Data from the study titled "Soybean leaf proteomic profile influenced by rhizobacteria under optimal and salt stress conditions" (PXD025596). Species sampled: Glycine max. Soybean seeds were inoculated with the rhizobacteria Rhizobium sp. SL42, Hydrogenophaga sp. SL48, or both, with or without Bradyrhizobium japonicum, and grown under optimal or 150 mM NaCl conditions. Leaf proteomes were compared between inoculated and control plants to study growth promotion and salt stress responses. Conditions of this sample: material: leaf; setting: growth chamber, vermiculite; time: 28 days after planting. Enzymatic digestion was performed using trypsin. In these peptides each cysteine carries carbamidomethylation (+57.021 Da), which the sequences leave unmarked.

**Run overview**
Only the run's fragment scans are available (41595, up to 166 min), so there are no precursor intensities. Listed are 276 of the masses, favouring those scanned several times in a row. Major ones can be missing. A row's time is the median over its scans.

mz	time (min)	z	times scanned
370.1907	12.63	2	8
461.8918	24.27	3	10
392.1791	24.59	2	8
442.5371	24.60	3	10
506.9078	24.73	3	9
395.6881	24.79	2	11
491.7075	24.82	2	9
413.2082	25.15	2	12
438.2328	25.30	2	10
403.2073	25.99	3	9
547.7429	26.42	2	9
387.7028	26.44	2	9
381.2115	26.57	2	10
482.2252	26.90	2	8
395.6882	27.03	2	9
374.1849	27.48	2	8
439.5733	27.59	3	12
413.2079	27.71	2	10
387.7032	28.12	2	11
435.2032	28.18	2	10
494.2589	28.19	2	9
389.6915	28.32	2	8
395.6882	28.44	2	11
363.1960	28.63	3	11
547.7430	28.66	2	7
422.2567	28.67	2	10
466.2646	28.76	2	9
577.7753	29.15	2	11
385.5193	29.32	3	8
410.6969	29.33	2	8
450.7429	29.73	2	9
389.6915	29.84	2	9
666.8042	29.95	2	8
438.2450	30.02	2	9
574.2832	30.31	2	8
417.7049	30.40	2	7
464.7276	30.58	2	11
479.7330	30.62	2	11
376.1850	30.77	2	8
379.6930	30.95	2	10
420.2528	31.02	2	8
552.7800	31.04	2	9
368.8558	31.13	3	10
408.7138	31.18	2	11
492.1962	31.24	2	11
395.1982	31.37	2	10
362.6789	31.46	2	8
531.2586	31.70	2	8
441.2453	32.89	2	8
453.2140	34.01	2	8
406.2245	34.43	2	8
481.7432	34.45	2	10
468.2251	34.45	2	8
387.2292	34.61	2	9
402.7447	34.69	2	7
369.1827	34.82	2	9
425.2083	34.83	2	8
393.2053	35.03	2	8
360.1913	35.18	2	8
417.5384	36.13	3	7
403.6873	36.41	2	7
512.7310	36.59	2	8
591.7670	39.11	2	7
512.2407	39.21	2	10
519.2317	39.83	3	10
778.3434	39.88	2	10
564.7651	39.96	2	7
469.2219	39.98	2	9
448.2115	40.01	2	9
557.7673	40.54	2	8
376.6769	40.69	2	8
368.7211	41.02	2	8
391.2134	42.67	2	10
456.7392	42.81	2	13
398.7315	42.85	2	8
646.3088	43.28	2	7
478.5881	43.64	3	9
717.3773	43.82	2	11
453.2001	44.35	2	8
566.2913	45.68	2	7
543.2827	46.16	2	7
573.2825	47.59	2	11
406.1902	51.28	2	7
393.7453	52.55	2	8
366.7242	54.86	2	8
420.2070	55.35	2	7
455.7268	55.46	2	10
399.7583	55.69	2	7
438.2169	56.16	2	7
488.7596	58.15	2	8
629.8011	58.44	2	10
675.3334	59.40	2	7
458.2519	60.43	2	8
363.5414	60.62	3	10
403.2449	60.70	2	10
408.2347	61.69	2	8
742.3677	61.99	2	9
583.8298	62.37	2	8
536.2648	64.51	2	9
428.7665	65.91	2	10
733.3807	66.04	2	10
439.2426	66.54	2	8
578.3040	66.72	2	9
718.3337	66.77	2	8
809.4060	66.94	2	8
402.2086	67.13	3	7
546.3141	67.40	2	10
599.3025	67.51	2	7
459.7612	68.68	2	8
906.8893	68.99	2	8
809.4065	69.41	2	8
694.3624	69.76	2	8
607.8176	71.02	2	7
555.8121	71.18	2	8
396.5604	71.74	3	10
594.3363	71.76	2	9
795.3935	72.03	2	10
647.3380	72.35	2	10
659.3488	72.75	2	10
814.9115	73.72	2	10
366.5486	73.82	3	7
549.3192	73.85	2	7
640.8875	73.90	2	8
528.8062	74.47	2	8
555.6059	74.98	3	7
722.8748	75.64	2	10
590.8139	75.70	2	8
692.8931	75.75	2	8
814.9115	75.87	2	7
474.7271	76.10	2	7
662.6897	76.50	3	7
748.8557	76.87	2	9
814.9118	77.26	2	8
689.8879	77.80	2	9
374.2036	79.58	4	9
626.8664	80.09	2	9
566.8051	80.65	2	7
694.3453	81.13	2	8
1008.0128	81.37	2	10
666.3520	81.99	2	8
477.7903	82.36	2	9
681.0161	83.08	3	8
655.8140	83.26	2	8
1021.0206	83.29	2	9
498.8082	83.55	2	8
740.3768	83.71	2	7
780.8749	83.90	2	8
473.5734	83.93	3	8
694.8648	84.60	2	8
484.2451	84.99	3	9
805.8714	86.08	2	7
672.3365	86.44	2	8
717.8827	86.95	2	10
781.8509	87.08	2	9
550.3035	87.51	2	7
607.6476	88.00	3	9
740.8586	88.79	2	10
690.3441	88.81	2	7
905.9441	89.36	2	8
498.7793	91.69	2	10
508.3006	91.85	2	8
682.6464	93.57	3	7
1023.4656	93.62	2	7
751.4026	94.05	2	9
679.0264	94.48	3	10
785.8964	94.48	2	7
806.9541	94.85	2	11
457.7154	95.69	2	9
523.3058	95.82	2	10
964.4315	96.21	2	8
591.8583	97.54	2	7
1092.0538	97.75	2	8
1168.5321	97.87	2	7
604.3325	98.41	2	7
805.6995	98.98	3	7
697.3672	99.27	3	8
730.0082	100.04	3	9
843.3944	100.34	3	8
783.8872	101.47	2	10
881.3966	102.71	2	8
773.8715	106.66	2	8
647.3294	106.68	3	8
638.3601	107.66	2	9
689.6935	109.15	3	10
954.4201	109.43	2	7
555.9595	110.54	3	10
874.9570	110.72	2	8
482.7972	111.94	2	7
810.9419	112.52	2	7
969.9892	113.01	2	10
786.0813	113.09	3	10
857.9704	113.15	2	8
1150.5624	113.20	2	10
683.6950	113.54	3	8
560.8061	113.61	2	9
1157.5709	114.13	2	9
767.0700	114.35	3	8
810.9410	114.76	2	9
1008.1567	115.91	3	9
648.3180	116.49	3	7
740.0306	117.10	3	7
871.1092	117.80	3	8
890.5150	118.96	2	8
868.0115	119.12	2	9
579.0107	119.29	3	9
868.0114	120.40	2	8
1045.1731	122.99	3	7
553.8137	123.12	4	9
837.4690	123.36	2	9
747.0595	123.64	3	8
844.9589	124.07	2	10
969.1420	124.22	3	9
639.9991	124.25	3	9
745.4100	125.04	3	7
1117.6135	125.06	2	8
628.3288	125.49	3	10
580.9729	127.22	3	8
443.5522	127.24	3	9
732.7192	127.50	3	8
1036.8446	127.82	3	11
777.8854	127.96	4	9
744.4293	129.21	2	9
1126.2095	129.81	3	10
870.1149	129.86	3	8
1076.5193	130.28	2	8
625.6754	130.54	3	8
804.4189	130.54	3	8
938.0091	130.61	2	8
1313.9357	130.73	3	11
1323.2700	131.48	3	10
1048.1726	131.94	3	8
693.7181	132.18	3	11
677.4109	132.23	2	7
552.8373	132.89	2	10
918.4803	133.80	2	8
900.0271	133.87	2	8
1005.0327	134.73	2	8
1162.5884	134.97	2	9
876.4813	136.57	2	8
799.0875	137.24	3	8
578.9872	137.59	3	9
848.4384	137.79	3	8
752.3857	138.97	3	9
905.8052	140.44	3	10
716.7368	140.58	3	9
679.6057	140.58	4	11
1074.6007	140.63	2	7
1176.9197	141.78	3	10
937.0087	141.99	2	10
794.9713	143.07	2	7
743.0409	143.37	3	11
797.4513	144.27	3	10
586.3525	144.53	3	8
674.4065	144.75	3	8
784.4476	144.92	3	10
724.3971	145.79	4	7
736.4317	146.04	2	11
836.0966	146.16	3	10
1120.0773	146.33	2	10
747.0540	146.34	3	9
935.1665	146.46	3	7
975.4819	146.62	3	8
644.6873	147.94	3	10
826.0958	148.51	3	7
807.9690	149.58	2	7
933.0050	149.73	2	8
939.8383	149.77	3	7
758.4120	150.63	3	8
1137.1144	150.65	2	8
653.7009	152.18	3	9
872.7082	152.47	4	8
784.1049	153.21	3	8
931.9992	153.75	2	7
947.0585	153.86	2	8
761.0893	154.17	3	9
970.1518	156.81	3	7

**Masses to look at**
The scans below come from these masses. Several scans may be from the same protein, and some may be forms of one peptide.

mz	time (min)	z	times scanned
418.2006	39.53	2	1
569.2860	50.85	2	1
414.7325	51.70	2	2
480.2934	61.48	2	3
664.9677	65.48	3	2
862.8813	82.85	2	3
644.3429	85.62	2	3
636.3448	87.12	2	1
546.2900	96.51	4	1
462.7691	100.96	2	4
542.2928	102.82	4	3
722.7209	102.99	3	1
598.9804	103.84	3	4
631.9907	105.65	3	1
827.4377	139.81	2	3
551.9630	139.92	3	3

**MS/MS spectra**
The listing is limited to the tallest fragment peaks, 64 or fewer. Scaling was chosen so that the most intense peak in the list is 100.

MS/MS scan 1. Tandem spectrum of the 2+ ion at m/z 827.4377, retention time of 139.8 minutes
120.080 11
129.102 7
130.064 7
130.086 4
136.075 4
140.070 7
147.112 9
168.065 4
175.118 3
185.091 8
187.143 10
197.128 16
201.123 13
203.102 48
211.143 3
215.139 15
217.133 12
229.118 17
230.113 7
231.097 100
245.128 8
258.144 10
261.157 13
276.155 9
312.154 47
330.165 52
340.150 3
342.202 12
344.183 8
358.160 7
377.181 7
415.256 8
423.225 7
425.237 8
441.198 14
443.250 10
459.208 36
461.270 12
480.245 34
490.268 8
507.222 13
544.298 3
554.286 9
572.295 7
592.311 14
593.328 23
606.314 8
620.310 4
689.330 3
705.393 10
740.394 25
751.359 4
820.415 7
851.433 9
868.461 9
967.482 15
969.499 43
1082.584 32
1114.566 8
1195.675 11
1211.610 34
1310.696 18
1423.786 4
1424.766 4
Assignments:
147.112	y1
276.155	y2
423.225	y3
480.245	y4
593.328	y5
740.394	y6
868.461	y7
969.499	y8
1082.584	y9
1195.675	y10
1310.696	y11
1423.786	y12
231.097	b2
344.183	b3
459.208	b4
572.295	b5
129.102	y1-H2O
130.086	y1-NH3
258.144	y2-H2O
851.433	y7-NH3
441.198	b4-H2O
554.286	b5-H2O
203.102	a2
544.298	a5
187.143	int(IT-CO)
197.128	int(IT-H2O)
201.123	int(ID-CO)
215.139	int(IT)
229.118	int(ID)
230.113	int(TQ)
340.150	int(EID-H2O)
342.202	int(IDI)
358.160	int(EID)
377.181	int(TQF)
443.250	int(DIIT)
490.268	int(ITQF)
120.080	imm F
Proposed sequence: TEIDIITQFLGFEK
Match confidence: 0.99
Protein: GDSL esterase/lipase (GLYMA_15G089000, C6T9R1)

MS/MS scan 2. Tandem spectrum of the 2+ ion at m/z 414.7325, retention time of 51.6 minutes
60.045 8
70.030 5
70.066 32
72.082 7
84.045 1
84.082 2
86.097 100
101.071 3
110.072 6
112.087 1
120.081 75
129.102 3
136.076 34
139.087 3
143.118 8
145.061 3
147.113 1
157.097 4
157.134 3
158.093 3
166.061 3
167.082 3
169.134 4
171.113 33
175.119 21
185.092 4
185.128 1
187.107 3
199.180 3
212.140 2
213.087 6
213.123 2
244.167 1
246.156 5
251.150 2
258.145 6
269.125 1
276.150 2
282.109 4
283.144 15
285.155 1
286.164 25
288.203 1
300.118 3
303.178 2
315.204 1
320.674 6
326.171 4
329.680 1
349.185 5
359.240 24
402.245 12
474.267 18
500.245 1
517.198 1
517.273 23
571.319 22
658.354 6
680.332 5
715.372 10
Assignments:
175.119	y1
246.156	y2
359.240	y3
474.267	y4
571.319	y5
286.164	y5²⁺
658.354	y6
329.680	y6²⁺
715.372	y7
171.113	b2
258.145	b3
158.093	y1-NH3
320.674	y6-H2O²⁺
349.185	y7-H2O²⁺
143.118	a2
145.061	int(GS)
157.097	int(SP-CO)
157.134	int(LA-CO)
167.082	int(SP-H2O)
185.092	int(SP)
185.128	int(LA)
213.087	int(PD)
282.109	int(SPD-H2O)
300.118	int(SPD)
326.171	int(PDL)
60.045	imm S
70.066	imm P
86.097	imm L/I
112.087	imm R-NH3
Proposed sequence: LGSPDLAR
Match confidence: 0.99
Protein: GDSL esterase/lipase (GLYMA_15G089000, C6T9R1)

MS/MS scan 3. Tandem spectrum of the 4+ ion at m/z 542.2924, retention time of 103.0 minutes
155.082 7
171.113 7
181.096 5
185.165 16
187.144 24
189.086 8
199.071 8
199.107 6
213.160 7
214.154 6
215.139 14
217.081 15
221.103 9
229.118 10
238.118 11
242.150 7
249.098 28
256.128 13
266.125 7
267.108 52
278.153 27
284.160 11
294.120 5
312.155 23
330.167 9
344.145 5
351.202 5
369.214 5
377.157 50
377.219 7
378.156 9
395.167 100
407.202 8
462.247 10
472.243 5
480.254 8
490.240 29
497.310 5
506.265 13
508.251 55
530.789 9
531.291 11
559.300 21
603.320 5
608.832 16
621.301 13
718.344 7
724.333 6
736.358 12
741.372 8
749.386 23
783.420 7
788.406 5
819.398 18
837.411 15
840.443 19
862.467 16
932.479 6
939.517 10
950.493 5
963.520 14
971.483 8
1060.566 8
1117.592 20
Assignments:
278.153	y2
377.219	y3
506.265	y4
749.386	y6
862.467	y7
963.520	y8
1060.566	y9
530.789	y9²⁺
1117.592	y10
559.300	y10²⁺
608.832	y11²⁺
267.108	b2
395.167	b3
508.251	b4
736.358	b6
837.411	b7
950.493	b8
249.098	b2-H2O
377.157	b3-H2O
490.240	b4-H2O
603.320	b5-H2O
819.398	b7-H2O
932.479	b8-H2O
480.254	a4
155.082	int(GP)
171.113	int(PT-CO)
181.096	int(PT-H2O)
185.165	int(LV-CO)
187.144	int(TL-CO)
189.086	int(DT-CO)
199.071	int(DT-H2O)
199.107	int(PT)
213.160	int(LV)
214.154	int(QI-CO)
215.139	int(TL)
217.081	int(DT)
229.118	int(ID)
238.118	int(GPT-H2O)
242.150	int(QI)
256.128	int(GPT)
266.125	int(HQ)
312.155	int(IDT-H2O)
330.167	int(IDT)
344.145	int(DEV)
369.214	int(GPTL)
472.243	int(KDEV)
531.291	y9²⁺+i
Proposed sequence: EHQIIDTLVGPTLKDEVMK
Match confidence: 0.99
Protein: Small ribosomal subunit protein uS5 (LOC100810363, I1LGB1)

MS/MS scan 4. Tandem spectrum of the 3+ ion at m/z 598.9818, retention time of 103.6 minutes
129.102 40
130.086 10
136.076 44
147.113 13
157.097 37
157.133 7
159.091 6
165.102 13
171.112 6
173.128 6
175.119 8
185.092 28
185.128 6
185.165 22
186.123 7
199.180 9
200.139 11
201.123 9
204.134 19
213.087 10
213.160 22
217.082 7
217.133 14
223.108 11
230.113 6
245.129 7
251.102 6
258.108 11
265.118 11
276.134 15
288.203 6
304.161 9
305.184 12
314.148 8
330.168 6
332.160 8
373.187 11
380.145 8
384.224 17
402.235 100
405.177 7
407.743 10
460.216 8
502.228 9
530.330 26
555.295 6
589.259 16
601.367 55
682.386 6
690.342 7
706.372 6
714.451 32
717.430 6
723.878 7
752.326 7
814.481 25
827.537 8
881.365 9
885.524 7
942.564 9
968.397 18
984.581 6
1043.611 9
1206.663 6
Assignments:
147.113	y1
204.134	y2
305.184	y3
402.235	y4
530.330	y5
601.367	y6
714.451	y7
827.537	y8
942.564	y9
1043.611	y10
1206.663	y11
185.092	b2
332.160	b3
460.216	b4
589.259	b5
752.326	b6
968.397	b8
129.102	y1-H2O
130.086	y1-NH3
186.123	y2-H2O
384.224	y4-H2O
723.878	y13-NH3²⁺
314.148	b3-H2O
157.097	a2
157.133	int(LA-CO)
185.128	int(LA)
200.139	int(AK)
217.082	int(TD)
217.133	int(PF-CO)
230.113	int(QE-CO)
245.129	int(PF)
258.108	int(QE)
265.118	int(YT)
276.134	int(FQ)
330.168	int(TDL)
373.187	int(PFQ)
380.145	int(YTD)
405.177	int(FQE)
502.228	int(PFQE)
136.076	imm Y
Proposed sequence: SPFQEYTDLLAKPTGK
Match confidence: 0.98
Protein: Small ribosomal subunit protein uS5 (LOC100810363, I1LGB1)
Likely interfering peptide: LVVAPPNFVIK (2+), giving b2 213.160, y6 717.430, y7 814.481, y8 885.524, y9 984.581

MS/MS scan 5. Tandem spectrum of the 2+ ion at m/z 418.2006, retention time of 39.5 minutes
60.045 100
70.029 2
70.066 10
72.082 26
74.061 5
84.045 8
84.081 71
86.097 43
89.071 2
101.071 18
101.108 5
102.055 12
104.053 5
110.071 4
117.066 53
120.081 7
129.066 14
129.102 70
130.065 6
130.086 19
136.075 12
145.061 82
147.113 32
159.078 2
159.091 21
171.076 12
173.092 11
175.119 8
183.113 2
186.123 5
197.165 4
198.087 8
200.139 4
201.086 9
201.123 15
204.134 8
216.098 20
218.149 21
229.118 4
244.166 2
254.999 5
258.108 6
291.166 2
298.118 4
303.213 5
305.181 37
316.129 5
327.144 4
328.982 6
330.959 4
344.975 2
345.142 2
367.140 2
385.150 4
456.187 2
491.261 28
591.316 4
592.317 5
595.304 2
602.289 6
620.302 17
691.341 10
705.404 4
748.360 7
Assignments:
147.113	y1
218.149	y2
305.181	y3
491.261	y4
620.302	y5
691.341	y6
748.360	y7
145.061	b2
216.098	b3
345.142	b4
129.102	y1-H2O
130.086	y1-NH3
200.139	y2-H2O
201.123	y2-NH3
602.289	y5-H2O
198.087	b3-H2O
60.045	a1
117.066	a2
101.071	int(GA-CO)
129.066	int(GA)
159.078	int(SA)
173.092	int(AE-CO)
201.086	int(AE)
258.108	int(GAE)
298.118	int(EW-H2O)
316.129	int(EW)
84.045	imm E-H2O
84.081	imm K-NH3
101.108	imm K
102.055	imm E
159.091	imm W
Proposed sequence: SGAEWSAK
Match confidence: 0.99
Protein: 60S acidic ribosomal protein P3 (LOC100527385, C6T463)

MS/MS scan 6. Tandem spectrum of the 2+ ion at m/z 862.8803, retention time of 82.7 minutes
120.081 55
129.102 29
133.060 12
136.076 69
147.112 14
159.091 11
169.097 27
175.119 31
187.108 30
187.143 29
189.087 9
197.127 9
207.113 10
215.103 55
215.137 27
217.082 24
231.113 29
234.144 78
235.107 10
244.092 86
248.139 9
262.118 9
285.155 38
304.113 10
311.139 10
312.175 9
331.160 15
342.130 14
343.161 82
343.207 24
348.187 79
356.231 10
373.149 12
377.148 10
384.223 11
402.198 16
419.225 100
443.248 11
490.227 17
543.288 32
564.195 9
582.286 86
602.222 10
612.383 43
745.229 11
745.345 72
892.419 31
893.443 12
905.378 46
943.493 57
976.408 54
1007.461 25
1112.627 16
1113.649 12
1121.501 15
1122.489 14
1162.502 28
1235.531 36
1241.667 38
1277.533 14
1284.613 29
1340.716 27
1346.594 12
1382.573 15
Assignments:
147.112	y1
234.144	y2
348.187	y3
419.225	y4
582.286	y5
745.345	y6
892.419	y7
1121.501	y9
1235.531	y10
215.103	b2
343.161	b3
490.227	b4
129.102	y1-H2O
331.160	y3-NH3
402.198	y4-NH3
187.108	a2
207.113	int(YA-CO)
235.107	int(YA)
244.092	int(DQ)
262.118	int(FN)
311.139	int(FY)
377.148	int(NDF)
120.081	imm F
136.076	imm Y
Proposed sequence: VDQFNNDFYYANSK
Match confidence: 0.99
Protein: GDSL esterase/lipase (GLYMA_15G089000, C6T9R1)

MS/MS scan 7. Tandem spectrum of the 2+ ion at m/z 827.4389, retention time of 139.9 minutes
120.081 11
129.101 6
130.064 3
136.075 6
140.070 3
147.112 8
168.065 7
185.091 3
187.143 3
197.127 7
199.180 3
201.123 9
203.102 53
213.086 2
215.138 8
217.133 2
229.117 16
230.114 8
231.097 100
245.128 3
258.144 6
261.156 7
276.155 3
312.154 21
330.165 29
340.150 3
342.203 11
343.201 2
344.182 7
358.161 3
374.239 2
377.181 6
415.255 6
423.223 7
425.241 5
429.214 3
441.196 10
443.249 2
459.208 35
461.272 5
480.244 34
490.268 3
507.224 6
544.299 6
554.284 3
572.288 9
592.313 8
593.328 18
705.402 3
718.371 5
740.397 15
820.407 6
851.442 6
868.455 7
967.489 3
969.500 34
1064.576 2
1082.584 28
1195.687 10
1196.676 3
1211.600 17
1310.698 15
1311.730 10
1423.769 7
Same precursor as scan 1 and at about the same time. Shared peaks include that scan's y4, y5, y6, y7, y8, y9, y11 and y12.
Assignments:
147.112	y1
276.155	y2
423.223	y3
480.244	y4
593.328	y5
740.397	y6
868.455	y7
969.500	y8
1082.584	y9
1310.698	y11
1423.769	y12
231.097	b2
344.182	b3
459.208	b4
572.288	b5
129.101	y1-H2O
258.144	y2-H2O
1064.576	y9-H2O
213.086	b2-H2O
441.196	b4-H2O
554.284	b5-H2O
203.102	a2
544.299	a5
187.143	int(IT-CO)
197.127	int(IT-H2O)
201.123	int(ID-CO)
215.138	int(IT)
229.117	int(ID)
230.114	int(TQ)
340.150	int(EID-H2O)
342.203	int(IDI)
358.161	int(EID)
377.181	int(TQF)
443.249	int(DIIT)
490.268	int(ITQF)
120.081	imm F
Proposed sequence: TEIDIITQFLGFEK
Match confidence: 0.99
Protein: GDSL esterase/lipase (GLYMA_15G089000, C6T9R1)

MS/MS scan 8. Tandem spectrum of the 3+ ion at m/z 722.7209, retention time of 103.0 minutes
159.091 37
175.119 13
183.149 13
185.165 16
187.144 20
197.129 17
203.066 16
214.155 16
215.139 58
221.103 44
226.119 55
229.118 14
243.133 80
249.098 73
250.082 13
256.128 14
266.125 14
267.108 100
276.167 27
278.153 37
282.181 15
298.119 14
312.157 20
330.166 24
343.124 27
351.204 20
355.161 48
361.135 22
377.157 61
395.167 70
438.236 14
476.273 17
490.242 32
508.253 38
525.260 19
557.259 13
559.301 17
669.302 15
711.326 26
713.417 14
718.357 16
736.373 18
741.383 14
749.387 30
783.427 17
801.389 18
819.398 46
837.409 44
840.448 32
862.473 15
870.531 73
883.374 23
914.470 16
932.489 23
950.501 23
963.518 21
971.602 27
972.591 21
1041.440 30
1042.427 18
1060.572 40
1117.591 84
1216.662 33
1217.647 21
Same neutral mass as scan 3, at another charge and at about the same time. Shared peaks include that scan's b8, y2, y6, y7, y8, y9, y10 and y10²⁺.
Assignments:
278.153	y2
749.387	y6
862.473	y7
963.518	y8
1060.572	y9
1117.591	y10
559.301	y10²⁺
1216.662	y11
267.108	b2
395.167	b3
508.253	b4
736.373	b6
837.409	b7
950.501	b8
249.098	b2-H2O
377.157	b3-H2O
490.242	b4-H2O
718.357	b6-H2O
819.398	b7-H2O
932.489	b8-H2O
187.144	int(TL-CO)
197.129	int(TL-H2O)
215.139	int(TL)
229.118	int(ID)
256.128	int(GPT)
266.125	int(HQ)
312.157	int(IDT-H2O)
330.166	int(IDT)
Proposed sequence: EHQIIDTLVGPTLKDEVMK
Match confidence: 0.99
Protein: Small ribosomal subunit protein uS5 (LOC100810363, I1LGB1)
Likely interfering peptide: IEIPQEWQVGTGDGESSGFK (3+), giving b2 243.133, y3 351.204, y4 438.236, y7 711.326, y9 883.374

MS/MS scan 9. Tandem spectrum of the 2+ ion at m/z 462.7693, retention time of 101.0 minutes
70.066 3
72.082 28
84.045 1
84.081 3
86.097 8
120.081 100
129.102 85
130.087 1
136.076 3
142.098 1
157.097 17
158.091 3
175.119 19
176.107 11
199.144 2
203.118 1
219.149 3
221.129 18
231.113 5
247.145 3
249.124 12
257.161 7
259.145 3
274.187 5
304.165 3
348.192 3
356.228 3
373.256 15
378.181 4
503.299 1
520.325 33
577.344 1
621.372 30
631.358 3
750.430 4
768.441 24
Assignments:
175.119	y1
274.187	y2
373.256	y3
520.325	y4
621.372	y5
768.441	y6
157.097	b2
304.165	b3
158.091	y1-NH3
257.161	y2-NH3
356.228	y3-NH3
503.299	y4-NH3
129.102	a2
199.144	int(VV)
219.149	int(VF-CO)
221.129	int(FT-CO)
231.113	int(FT-H2O)
247.145	int(VF)
249.124	int(FT)
348.192	int(VFT)
72.082	imm V
120.081	imm F
Proposed sequence: GVFTFVVR
Match confidence: 0.99
Protein: 60S acidic ribosomal protein P3 (LOC100527385, C6T463)

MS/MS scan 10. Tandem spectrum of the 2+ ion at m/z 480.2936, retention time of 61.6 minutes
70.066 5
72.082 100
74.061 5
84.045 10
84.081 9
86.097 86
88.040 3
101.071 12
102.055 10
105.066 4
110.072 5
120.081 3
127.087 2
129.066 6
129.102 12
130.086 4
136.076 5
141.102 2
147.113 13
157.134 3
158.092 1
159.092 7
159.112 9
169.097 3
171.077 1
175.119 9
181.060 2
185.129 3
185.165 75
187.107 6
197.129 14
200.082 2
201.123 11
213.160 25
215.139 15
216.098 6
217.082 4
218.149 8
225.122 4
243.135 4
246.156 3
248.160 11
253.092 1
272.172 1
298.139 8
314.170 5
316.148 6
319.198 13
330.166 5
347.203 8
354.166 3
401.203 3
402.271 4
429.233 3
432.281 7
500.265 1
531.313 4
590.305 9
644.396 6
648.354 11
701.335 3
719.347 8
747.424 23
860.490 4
Assignments:
147.113	y1
248.160	y2
319.198	y3
432.281	y4
648.354	y6
747.424	y7
213.160	b2
129.102	y1-H2O
130.086	y1-NH3
185.165	a2
157.134	int(IA-CO)
159.112	int(VS-CO)
169.097	int(VS-H2O)
185.129	int(IA)
187.107	int(VS)
215.139	int(EI-CO)
217.082	int(SE)
225.122	int(EI-H2O)
243.135	int(EI)
298.139	int(VSE-H2O)
314.170	int(EIA)
316.148	int(VSE)
330.166	int(SEI)
401.203	int(SEIA)
429.233	int(IVSE)
72.082	imm V
74.061	imm T
84.045	imm E-H2O
84.081	imm K-NH3
86.097	imm L/I
102.055	imm E
Proposed sequence: VIVSEIATK
Match confidence: 0.99
Protein: GDSL esterase/lipase (GLYMA_15G089000, C6T9R1)

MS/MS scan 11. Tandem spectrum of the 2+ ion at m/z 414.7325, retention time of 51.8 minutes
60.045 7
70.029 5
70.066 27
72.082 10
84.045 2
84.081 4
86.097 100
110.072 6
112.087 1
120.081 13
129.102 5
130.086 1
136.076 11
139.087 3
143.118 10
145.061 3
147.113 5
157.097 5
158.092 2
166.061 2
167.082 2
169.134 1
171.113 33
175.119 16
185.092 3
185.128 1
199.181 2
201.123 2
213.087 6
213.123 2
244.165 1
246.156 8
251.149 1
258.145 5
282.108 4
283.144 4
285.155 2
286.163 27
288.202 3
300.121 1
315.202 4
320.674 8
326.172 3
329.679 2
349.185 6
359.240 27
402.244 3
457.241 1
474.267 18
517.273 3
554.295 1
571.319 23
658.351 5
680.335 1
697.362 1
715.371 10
The same precursor as scan 2 and at about the same time. Recurring here: that scan's y2, y3, y4, y5, y5²⁺, y6, y6²⁺ and y7.
Assignments:
175.119	y1
246.156	y2
359.240	y3
474.267	y4
571.319	y5
286.163	y5²⁺
658.351	y6
329.679	y6²⁺
715.371	y7
171.113	b2
258.145	b3
158.092	y1-NH3
457.241	y4-NH3
554.295	y5-NH3
320.674	y6-H2O²⁺
697.362	y7-H2O
349.185	y7-H2O²⁺
143.118	a2
145.061	int(GS)
157.097	int(SP-CO)
167.082	int(SP-H2O)
185.092	int(SP)
185.128	int(LA)
213.087	int(PD)
282.108	int(SPD-H2O)
300.121	int(SPD)
326.172	int(PDL)
60.045	imm S
70.066	imm P
86.097	imm L/I
112.087	imm R-NH3
Proposed sequence: LGSPDLAR
Match confidence: 0.99
Protein: GDSL esterase/lipase (GLYMA_15G089000, C6T9R1)

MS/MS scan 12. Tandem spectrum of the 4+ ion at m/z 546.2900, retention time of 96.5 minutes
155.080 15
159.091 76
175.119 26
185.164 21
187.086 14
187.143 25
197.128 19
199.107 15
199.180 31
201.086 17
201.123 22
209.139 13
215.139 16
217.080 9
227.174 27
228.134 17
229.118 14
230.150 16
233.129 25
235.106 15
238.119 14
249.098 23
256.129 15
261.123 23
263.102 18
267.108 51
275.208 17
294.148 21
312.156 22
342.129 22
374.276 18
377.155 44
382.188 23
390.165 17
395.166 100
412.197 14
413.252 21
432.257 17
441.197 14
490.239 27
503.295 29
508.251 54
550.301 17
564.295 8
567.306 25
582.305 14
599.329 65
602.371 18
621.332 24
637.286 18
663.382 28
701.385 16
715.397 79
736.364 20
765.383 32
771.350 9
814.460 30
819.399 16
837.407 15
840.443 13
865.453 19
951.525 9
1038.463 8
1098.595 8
Compared with scan 8, the neutral mass is about 15.99 Da heavier. Shared peaks include scan 8's b2, b3, b4, b6 and b7. Moved by the same mass, divided by the ion's charge: that scan's y2 to 294.148, y6 to 765.383, y10²⁺ to 567.306.
Assignments:
294.148	y2
637.286	y5
765.383	y6
567.306	y10²⁺
267.108	b2
395.166	b3
508.251	b4
621.332	b5
736.364	b6
837.407	b7
230.150	y2-CH4SO
701.385	y6-CH4SO
249.098	b2-H2O
377.155	b3-H2O
490.239	b4-H2O
819.399	b7-H2O
238.119	int(GPT-H2O)
256.129	int(GPT)
Proposed sequence: EHQIIDTLVGPTLKDEVM[Oxidation]K
Match confidence: 0.99
Protein: Small ribosomal subunit protein uS5 (LOC100810363, I1LGB1)

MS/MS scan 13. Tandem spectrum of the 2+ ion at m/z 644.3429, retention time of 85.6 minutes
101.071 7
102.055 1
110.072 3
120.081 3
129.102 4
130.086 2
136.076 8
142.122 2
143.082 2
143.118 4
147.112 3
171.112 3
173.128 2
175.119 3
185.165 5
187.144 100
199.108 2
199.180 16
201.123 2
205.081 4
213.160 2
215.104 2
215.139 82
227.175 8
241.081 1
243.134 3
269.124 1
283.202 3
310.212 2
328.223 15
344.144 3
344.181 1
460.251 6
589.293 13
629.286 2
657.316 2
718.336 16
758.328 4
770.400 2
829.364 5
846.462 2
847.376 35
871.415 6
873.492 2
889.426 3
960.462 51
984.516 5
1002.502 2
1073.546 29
Assignments:
205.081	y2
460.251	y4
589.293	y5
718.336	y6
847.376	y7
960.462	y8
1073.546	y9
215.139	b2
328.223	b3
829.364	y7-H2O
310.212	b3-H2O
187.144	a2
199.180	int(LI-CO)
215.104	int(VD)
227.175	int(LI)
243.134	int(LE)
102.055	imm E
Proposed sequence: TLILEEERVDA
Match confidence: 0.99
Protein: Small ribosomal subunit protein uS5 (LOC100810363, I1LGB1)

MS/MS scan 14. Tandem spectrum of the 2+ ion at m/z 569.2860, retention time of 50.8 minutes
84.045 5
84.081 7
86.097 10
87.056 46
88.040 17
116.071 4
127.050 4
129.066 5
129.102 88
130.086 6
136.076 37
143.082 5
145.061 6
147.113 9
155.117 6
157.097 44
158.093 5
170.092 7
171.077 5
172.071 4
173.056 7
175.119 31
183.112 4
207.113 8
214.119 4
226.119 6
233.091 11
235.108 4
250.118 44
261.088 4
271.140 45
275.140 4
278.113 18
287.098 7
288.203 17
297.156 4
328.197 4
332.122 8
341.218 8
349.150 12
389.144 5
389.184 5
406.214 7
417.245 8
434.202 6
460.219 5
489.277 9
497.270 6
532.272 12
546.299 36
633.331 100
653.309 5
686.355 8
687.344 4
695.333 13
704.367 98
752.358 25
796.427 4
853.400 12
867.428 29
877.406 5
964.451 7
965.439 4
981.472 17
Assignments:
175.119	y1
288.203	y2
489.277	y5
546.299	y6
633.331	y7
704.367	y8
867.428	y9
981.472	y10
157.097	b2
271.140	b3
434.202	b4
158.093	y1-NH3
328.197	y3-NH3
686.355	y8-H2O
687.344	y8-NH3
964.451	y10-NH3
129.102	a2
127.050	int(SG-H2O)
145.061	int(SG)
207.113	int(YA-CO)
214.119	int(VN)
235.108	int(YA)
250.118	int(NY-CO)
278.113	int(NY)
349.150	int(NYA)
86.097	imm L/I
87.056	imm N
136.076	imm Y
Proposed sequence: GVNYASGGSGIR
Match confidence: 0.99
Protein: GDSL esterase/lipase (GLYMA_15G089000, C6T9R1)

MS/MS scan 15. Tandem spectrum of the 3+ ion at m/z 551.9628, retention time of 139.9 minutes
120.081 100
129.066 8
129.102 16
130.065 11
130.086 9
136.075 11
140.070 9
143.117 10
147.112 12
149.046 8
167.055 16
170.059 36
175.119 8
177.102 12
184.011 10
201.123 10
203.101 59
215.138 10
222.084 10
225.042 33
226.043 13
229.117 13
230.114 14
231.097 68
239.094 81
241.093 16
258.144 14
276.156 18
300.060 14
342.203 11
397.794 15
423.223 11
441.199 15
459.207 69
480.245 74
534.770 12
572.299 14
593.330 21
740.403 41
Same neutral mass as scan 7, at another charge and at about the same time. Recurring here: scan 7's b4, b5, y1, y2, y3, y4, y5 and y6.
Assignments:
147.112	y1
276.156	y2
423.223	y3
480.245	y4
593.330	y5
740.403	y6
231.097	b2
459.207	b4
572.299	b5
129.102	y1-H2O
130.086	y1-NH3
258.144	y2-H2O
441.199	b4-H2O
203.101	a2
201.123	int(ID-CO)
215.138	int(IT)
229.117	int(ID)
230.114	int(TQ)
342.203	int(IDI)
120.081	imm F
Proposed sequence: TEIDIITQFLGFEK
Match confidence: 0.99
Protein: GDSL esterase/lipase (GLYMA_15G089000, C6T9R1)

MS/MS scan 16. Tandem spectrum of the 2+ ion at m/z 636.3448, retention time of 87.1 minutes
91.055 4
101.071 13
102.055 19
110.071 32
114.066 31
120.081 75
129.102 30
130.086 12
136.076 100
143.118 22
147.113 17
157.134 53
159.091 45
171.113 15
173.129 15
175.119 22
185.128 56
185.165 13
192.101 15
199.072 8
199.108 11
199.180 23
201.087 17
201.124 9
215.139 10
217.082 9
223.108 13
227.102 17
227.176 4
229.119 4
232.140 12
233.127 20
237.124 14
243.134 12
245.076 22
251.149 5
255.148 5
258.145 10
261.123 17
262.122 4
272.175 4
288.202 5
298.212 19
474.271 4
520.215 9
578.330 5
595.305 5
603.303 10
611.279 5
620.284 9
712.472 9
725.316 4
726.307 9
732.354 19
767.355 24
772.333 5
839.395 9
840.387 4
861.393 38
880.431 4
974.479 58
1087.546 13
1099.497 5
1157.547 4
Assignments:
474.271	y4
603.303	y5
732.354	y6
861.393	y7
974.479	y8
1087.546	y9
185.128	b2
298.212	b3
201.087	y2-H2O
157.134	a2
102.055	imm E
Proposed sequence: ALILEEERVEA
Match confidence: 0.99
Protein: a variant or close relative of Small ribosomal subunit protein uS5 (LOC100810363, I1LGB1)

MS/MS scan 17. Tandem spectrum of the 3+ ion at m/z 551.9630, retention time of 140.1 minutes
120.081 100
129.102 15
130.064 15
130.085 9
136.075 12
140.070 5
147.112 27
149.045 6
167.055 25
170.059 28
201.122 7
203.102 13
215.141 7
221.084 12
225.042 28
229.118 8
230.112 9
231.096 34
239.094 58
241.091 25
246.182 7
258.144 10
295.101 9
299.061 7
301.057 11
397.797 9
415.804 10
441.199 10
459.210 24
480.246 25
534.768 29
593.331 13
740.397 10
Same precursor as scan 15 and at about the same time. The peaks in common include that scan's b2, b4, y1, y4, y5 and y6.
Assignments:
147.112	y1
480.246	y4
593.331	y5
740.397	y6
231.096	b2
459.210	b4
129.102	y1-H2O
130.085	y1-NH3
258.144	y2-H2O
441.199	b4-H2O
203.102	a2
201.122	int(ID-CO)
215.141	int(IT)
229.118	int(ID)
230.112	int(TQ)
120.081	imm F
Proposed sequence: TEIDIITQFLGFEK
Match confidence: 0.90
Protein: GDSL esterase/lipase (GLYMA_15G089000, C6T9R1)

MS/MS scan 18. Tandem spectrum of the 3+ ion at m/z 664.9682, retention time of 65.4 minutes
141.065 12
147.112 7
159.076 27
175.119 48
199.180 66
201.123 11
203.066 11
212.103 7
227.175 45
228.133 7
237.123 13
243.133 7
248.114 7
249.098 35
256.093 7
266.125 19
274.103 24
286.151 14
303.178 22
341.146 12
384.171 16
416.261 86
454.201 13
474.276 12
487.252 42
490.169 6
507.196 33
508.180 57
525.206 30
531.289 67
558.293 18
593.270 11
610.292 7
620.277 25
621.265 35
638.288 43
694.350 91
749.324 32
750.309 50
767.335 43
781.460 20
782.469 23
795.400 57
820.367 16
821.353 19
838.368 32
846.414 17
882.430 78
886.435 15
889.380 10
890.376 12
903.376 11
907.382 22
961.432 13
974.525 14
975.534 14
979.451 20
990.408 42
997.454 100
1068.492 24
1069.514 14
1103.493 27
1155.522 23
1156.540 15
Assignments:
175.119	y1
303.178	y2
416.261	y3
531.289	y4
694.350	y5
795.400	y6
882.430	y7
997.454	y8
1068.492	y9
1155.522	y10
266.125	b2
525.206	b5
638.288	b6
767.335	b7
384.171	b7²⁺
838.368	b8
286.151	y2-NH3
979.451	y8-H2O
248.114	b2-H2O
249.098	b2-NH3
507.196	b5-H2O
508.180	b5-NH3
620.277	b6-H2O
621.265	b6-NH3
749.324	b7-H2O
750.309	b7-NH3
820.367	b8-H2O
907.382	b9-H2O
454.201	b9-H2O²⁺
610.292	a6
141.065	int(AS-H2O)
159.076	int(AS)
203.066	int(DS)
243.133	int(IE)
256.093	int(SAD-H2O)
274.103	int(SAD)
Proposed sequence: QHSGDIEASADSTYDLQR
Match confidence: 0.99
Protein: 60S acidic ribosomal protein P3 (LOC100527385, C6T463)

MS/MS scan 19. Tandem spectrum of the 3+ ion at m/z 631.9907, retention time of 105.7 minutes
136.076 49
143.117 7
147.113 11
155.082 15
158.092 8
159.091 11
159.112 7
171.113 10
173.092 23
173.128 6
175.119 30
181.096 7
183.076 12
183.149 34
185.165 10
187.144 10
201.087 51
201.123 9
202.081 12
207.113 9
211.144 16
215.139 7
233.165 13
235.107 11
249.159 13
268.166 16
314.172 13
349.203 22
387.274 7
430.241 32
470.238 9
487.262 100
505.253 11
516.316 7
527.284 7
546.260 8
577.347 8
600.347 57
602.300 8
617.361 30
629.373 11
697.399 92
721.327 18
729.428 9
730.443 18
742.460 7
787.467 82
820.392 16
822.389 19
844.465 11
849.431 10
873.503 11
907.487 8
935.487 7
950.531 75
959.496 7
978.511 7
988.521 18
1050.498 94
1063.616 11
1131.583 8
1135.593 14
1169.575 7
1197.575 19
Assignments:
175.119	y1
430.241	y4
487.262	y5
600.347	y6
697.399	y7
349.203	y7²⁺
844.465	y8
959.496	y9
202.081	b2
505.253	b4
602.300	b5
822.389	b7
1050.498	b9
1197.575	b10
158.092	y1-NH3
207.113	y4-NH3²⁺
470.238	y5-NH3
1169.575	a10
143.117	int(GI-CO)
155.082	int(GP)
171.113	int(GI)
183.149	int(PL-CO)
211.144	int(PL)
268.166	int(PLG)
546.260	int(PYGID)
136.076	imm Y
Proposed sequence: SNFRPYGIDFPLGPTGR
Match confidence: 0.99
Protein: GDSL esterase/lipase (GLYMA_15G089000, C6T9R1)

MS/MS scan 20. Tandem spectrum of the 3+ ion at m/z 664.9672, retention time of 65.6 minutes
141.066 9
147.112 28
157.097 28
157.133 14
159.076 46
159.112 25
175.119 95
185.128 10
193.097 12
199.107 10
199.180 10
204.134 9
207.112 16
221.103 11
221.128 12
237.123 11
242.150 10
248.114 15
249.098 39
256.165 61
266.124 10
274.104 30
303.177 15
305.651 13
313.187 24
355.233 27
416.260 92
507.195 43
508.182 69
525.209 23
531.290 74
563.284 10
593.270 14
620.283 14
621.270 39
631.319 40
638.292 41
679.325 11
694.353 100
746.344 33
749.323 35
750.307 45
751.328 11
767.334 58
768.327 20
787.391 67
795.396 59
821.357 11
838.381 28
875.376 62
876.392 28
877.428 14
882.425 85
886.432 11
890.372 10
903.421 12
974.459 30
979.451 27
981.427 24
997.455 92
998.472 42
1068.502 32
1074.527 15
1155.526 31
The same precursor as scan 18 and at about the same time. The peaks in common include that scan's y3, y4, y5, y6, y7, y8, y9 and y10.
Assignments:
175.119	y1
303.177	y2
416.260	y3
531.290	y4
694.353	y5
795.396	y6
882.425	y7
997.455	y8
1068.502	y9
1155.526	y10
266.124	b2
525.209	b5
638.292	b6
767.334	b7
838.381	b8
979.451	y8-H2O
248.114	b2-H2O
249.098	b2-NH3
507.195	b5-H2O
508.182	b5-NH3
620.283	b6-H2O
621.270	b6-NH3
749.323	b7-H2O
750.307	b7-NH3
821.357	b8-NH3
141.066	int(AS-H2O)
159.076	int(AS)
242.150	int(LQ)
274.104	int(SAD)
Proposed sequence: QHSGDIEASADSTYDLQR
Match confidence: 0.99
Protein: 60S acidic ribosomal protein P3 (LOC100527385, C6T463)

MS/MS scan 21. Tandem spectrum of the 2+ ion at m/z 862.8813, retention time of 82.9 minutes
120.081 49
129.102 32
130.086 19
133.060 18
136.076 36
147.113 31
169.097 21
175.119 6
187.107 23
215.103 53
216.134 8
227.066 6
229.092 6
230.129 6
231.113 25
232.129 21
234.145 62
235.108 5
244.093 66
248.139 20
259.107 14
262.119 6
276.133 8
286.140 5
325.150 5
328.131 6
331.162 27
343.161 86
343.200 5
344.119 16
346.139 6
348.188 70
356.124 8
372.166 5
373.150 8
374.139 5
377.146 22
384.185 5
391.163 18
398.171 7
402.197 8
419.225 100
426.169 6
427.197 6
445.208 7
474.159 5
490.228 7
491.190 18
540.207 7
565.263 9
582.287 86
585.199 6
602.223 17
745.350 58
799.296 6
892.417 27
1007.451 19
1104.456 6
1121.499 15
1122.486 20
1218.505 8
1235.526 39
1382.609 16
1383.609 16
The same precursor as scan 6 and at about the same time. The peaks in common include that scan's y2, y3, y4, y5, y6, y7, y9 and y10.
Assignments:
147.113	y1
234.145	y2
348.188	y3
419.225	y4
582.287	y5
745.350	y6
892.417	y7
1007.451	y8
1121.499	y9
1235.526	y10
1382.609	y11
215.103	b2
343.161	b3
490.228	b4
129.102	y1-H2O
130.086	y1-NH3
216.134	y2-H2O
331.162	y3-NH3
402.197	y4-NH3
565.263	y5-NH3
1104.456	y9-NH3
1218.505	y10-NH3
325.150	b3-H2O
187.107	a2
229.092	int(NN)
235.108	int(YA)
244.093	int(DQ)
248.139	int(QF-CO)
262.119	int(FN)
276.133	int(QF)
344.119	int(NND)
377.146	int(NDF)
391.163	int(DQF)
398.171	int(YYA)
426.169	int(DFY)
491.190	int(FNND)
540.207	int(NDFY)
120.081	imm F
136.076	imm Y
1383.609	y11+i
Proposed sequence: VDQFNNDFYYANSK
Match confidence: 0.99
Protein: GDSL esterase/lipase (GLYMA_15G089000, C6T9R1)

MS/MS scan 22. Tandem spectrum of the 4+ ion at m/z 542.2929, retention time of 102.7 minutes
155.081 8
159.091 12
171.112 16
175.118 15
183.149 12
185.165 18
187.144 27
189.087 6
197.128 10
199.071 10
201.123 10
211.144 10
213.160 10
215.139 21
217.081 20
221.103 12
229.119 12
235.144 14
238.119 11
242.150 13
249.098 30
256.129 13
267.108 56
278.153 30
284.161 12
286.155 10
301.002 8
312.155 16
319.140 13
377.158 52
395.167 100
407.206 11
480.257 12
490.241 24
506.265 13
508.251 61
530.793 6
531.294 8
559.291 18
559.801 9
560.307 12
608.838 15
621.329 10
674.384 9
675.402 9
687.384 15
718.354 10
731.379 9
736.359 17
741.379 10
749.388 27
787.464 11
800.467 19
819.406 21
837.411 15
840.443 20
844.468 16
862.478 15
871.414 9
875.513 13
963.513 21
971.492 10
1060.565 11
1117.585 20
Same neutral mass as scan 8, in a different charge state and at about the same time. Shared peaks include that scan's b7, y2, y6, y7, y8, y9, y10 and y10²⁺.
Assignments:
278.153	y2
506.265	y4
749.388	y6
862.478	y7
963.513	y8
1060.565	y9
530.793	y9²⁺
1117.585	y10
559.291	y10²⁺
608.838	y11²⁺
267.108	b2
395.167	b3
508.251	b4
621.329	b5
736.359	b6
837.411	b7
731.379	y6-H2O
844.468	y7-H2O
249.098	b2-H2O
377.158	b3-H2O
490.241	b4-H2O
718.354	b6-H2O
819.406	b7-H2O
480.257	a4
155.081	int(GP)
185.165	int(LV-CO)
187.144	int(TL-CO)
189.087	int(DT-CO)
197.128	int(TL-H2O)
199.071	int(DT-H2O)
201.123	int(ID-CO)
213.160	int(LV)
215.139	int(TL)
217.081	int(DT)
229.119	int(ID)
238.119	int(GPT-H2O)
242.150	int(QI)
256.129	int(GPT)
Proposed sequence: EHQIIDTLVGPTLKDEVMK
Match confidence: 0.99
Protein: Small ribosomal subunit protein uS5 (LOC100810363, I1LGB1)

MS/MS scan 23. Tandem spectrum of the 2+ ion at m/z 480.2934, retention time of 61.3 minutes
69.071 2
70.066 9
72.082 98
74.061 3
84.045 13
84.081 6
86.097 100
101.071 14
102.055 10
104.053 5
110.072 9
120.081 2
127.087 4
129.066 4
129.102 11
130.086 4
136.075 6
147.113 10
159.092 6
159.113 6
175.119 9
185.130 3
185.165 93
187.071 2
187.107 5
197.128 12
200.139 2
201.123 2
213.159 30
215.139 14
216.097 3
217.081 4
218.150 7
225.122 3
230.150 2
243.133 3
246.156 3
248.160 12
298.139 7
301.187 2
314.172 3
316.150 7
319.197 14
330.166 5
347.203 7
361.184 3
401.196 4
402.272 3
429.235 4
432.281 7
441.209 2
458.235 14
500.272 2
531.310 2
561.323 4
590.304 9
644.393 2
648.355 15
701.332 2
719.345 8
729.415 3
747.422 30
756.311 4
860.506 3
Same precursor as scan 10 and at about the same time. Shared peaks include scan 10's b2, y1, y2, y3, y4, y6 and y7.
Assignments:
147.113	y1
248.160	y2
319.197	y3
432.281	y4
561.323	y5
648.355	y6
747.422	y7
860.506	y8
213.159	b2
129.102	y1-H2O
130.086	y1-NH3
230.150	y2-H2O
301.187	y3-H2O
729.415	y7-H2O
185.165	a2
159.113	int(VS-CO)
187.107	int(VS)
215.139	int(EI-CO)
217.081	int(SE)
225.122	int(EI-H2O)
243.133	int(EI)
298.139	int(VSE-H2O)
314.172	int(EIA)
316.150	int(VSE)
330.166	int(SEI)
429.235	int(IVSE)
72.082	imm V
74.061	imm T
84.045	imm E-H2O
84.081	imm K-NH3
86.097	imm L/I
102.055	imm E
Proposed sequence: VIVSEIATK
Match confidence: 0.99
Protein: GDSL esterase/lipase (GLYMA_15G089000, C6T9R1)

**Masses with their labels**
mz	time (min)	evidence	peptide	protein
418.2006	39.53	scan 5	SGAEWSAK	60S acidic ribosomal protein P3 (C6T463)
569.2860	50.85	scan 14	GVNYASGGSGIR	GDSL esterase/lipase (C6T9R1)
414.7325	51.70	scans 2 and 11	LGSPDLAR	GDSL esterase/lipase (C6T9R1)
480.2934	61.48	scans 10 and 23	VIVSEIATK	GDSL esterase/lipase (C6T9R1)
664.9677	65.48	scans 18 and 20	QHSGDIEASADSTYDLQR	60S acidic ribosomal protein P3 (C6T463)
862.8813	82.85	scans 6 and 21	VDQFNNDFYYANSK	GDSL esterase/lipase (C6T9R1)
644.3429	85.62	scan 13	TLILEEERVDA	Small ribosomal subunit protein uS5 (I1LGB1)
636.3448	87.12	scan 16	ALILEEERVEA	a variant or close relative of Small ribosomal subunit protein uS5 (I1LGB1)
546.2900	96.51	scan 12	EHQIIDTLVGPTLKDEVM[Oxidation]K	Small ribosomal subunit protein uS5 (I1LGB1)
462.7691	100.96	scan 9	GVFTFVVR	60S acidic ribosomal protein P3 (C6T463)
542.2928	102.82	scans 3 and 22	EHQIIDTLVGPTLKDEVMK	Small ribosomal subunit protein uS5 (I1LGB1)
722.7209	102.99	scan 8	EHQIIDTLVGPTLKDEVMK	Small ribosomal subunit protein uS5 (I1LGB1)
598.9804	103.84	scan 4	SPFQEYTDLLAKPTGK	Small ribosomal subunit protein uS5 (I1LGB1)
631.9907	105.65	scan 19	SNFRPYGIDFPLGPTGR	GDSL esterase/lipase (C6T9R1)
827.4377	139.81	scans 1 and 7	TEIDIITQFLGFEK	GDSL esterase/lipase (C6T9R1)
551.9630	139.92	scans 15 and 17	TEIDIITQFLGFEK	GDSL esterase/lipase (C6T9R1)

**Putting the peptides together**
- Scans 1, 2, 6, 7, 10, 11, 14, 15, 17, 19, 21 and 23: 6 peptides of GDSL esterase/lipase (GLYMA_15G089000, C6T9R1). These scans cover residues 56-72, 78-91, 107-118, 140-156 and 260-273 of its 382 residues.
- Scans 3, 4, 8, 12, 13, 16 and 22: 4 peptides of Small ribosomal subunit protein uS5 (LOC100810363, I1LGB1) or of its close relatives.
- Scans 5, 9, 18 and 20: 3 peptides of 60S acidic ribosomal protein P3 (LOC100527385, C6T463). These scans cover residues 2-9 and 11-36 of its 125 residues.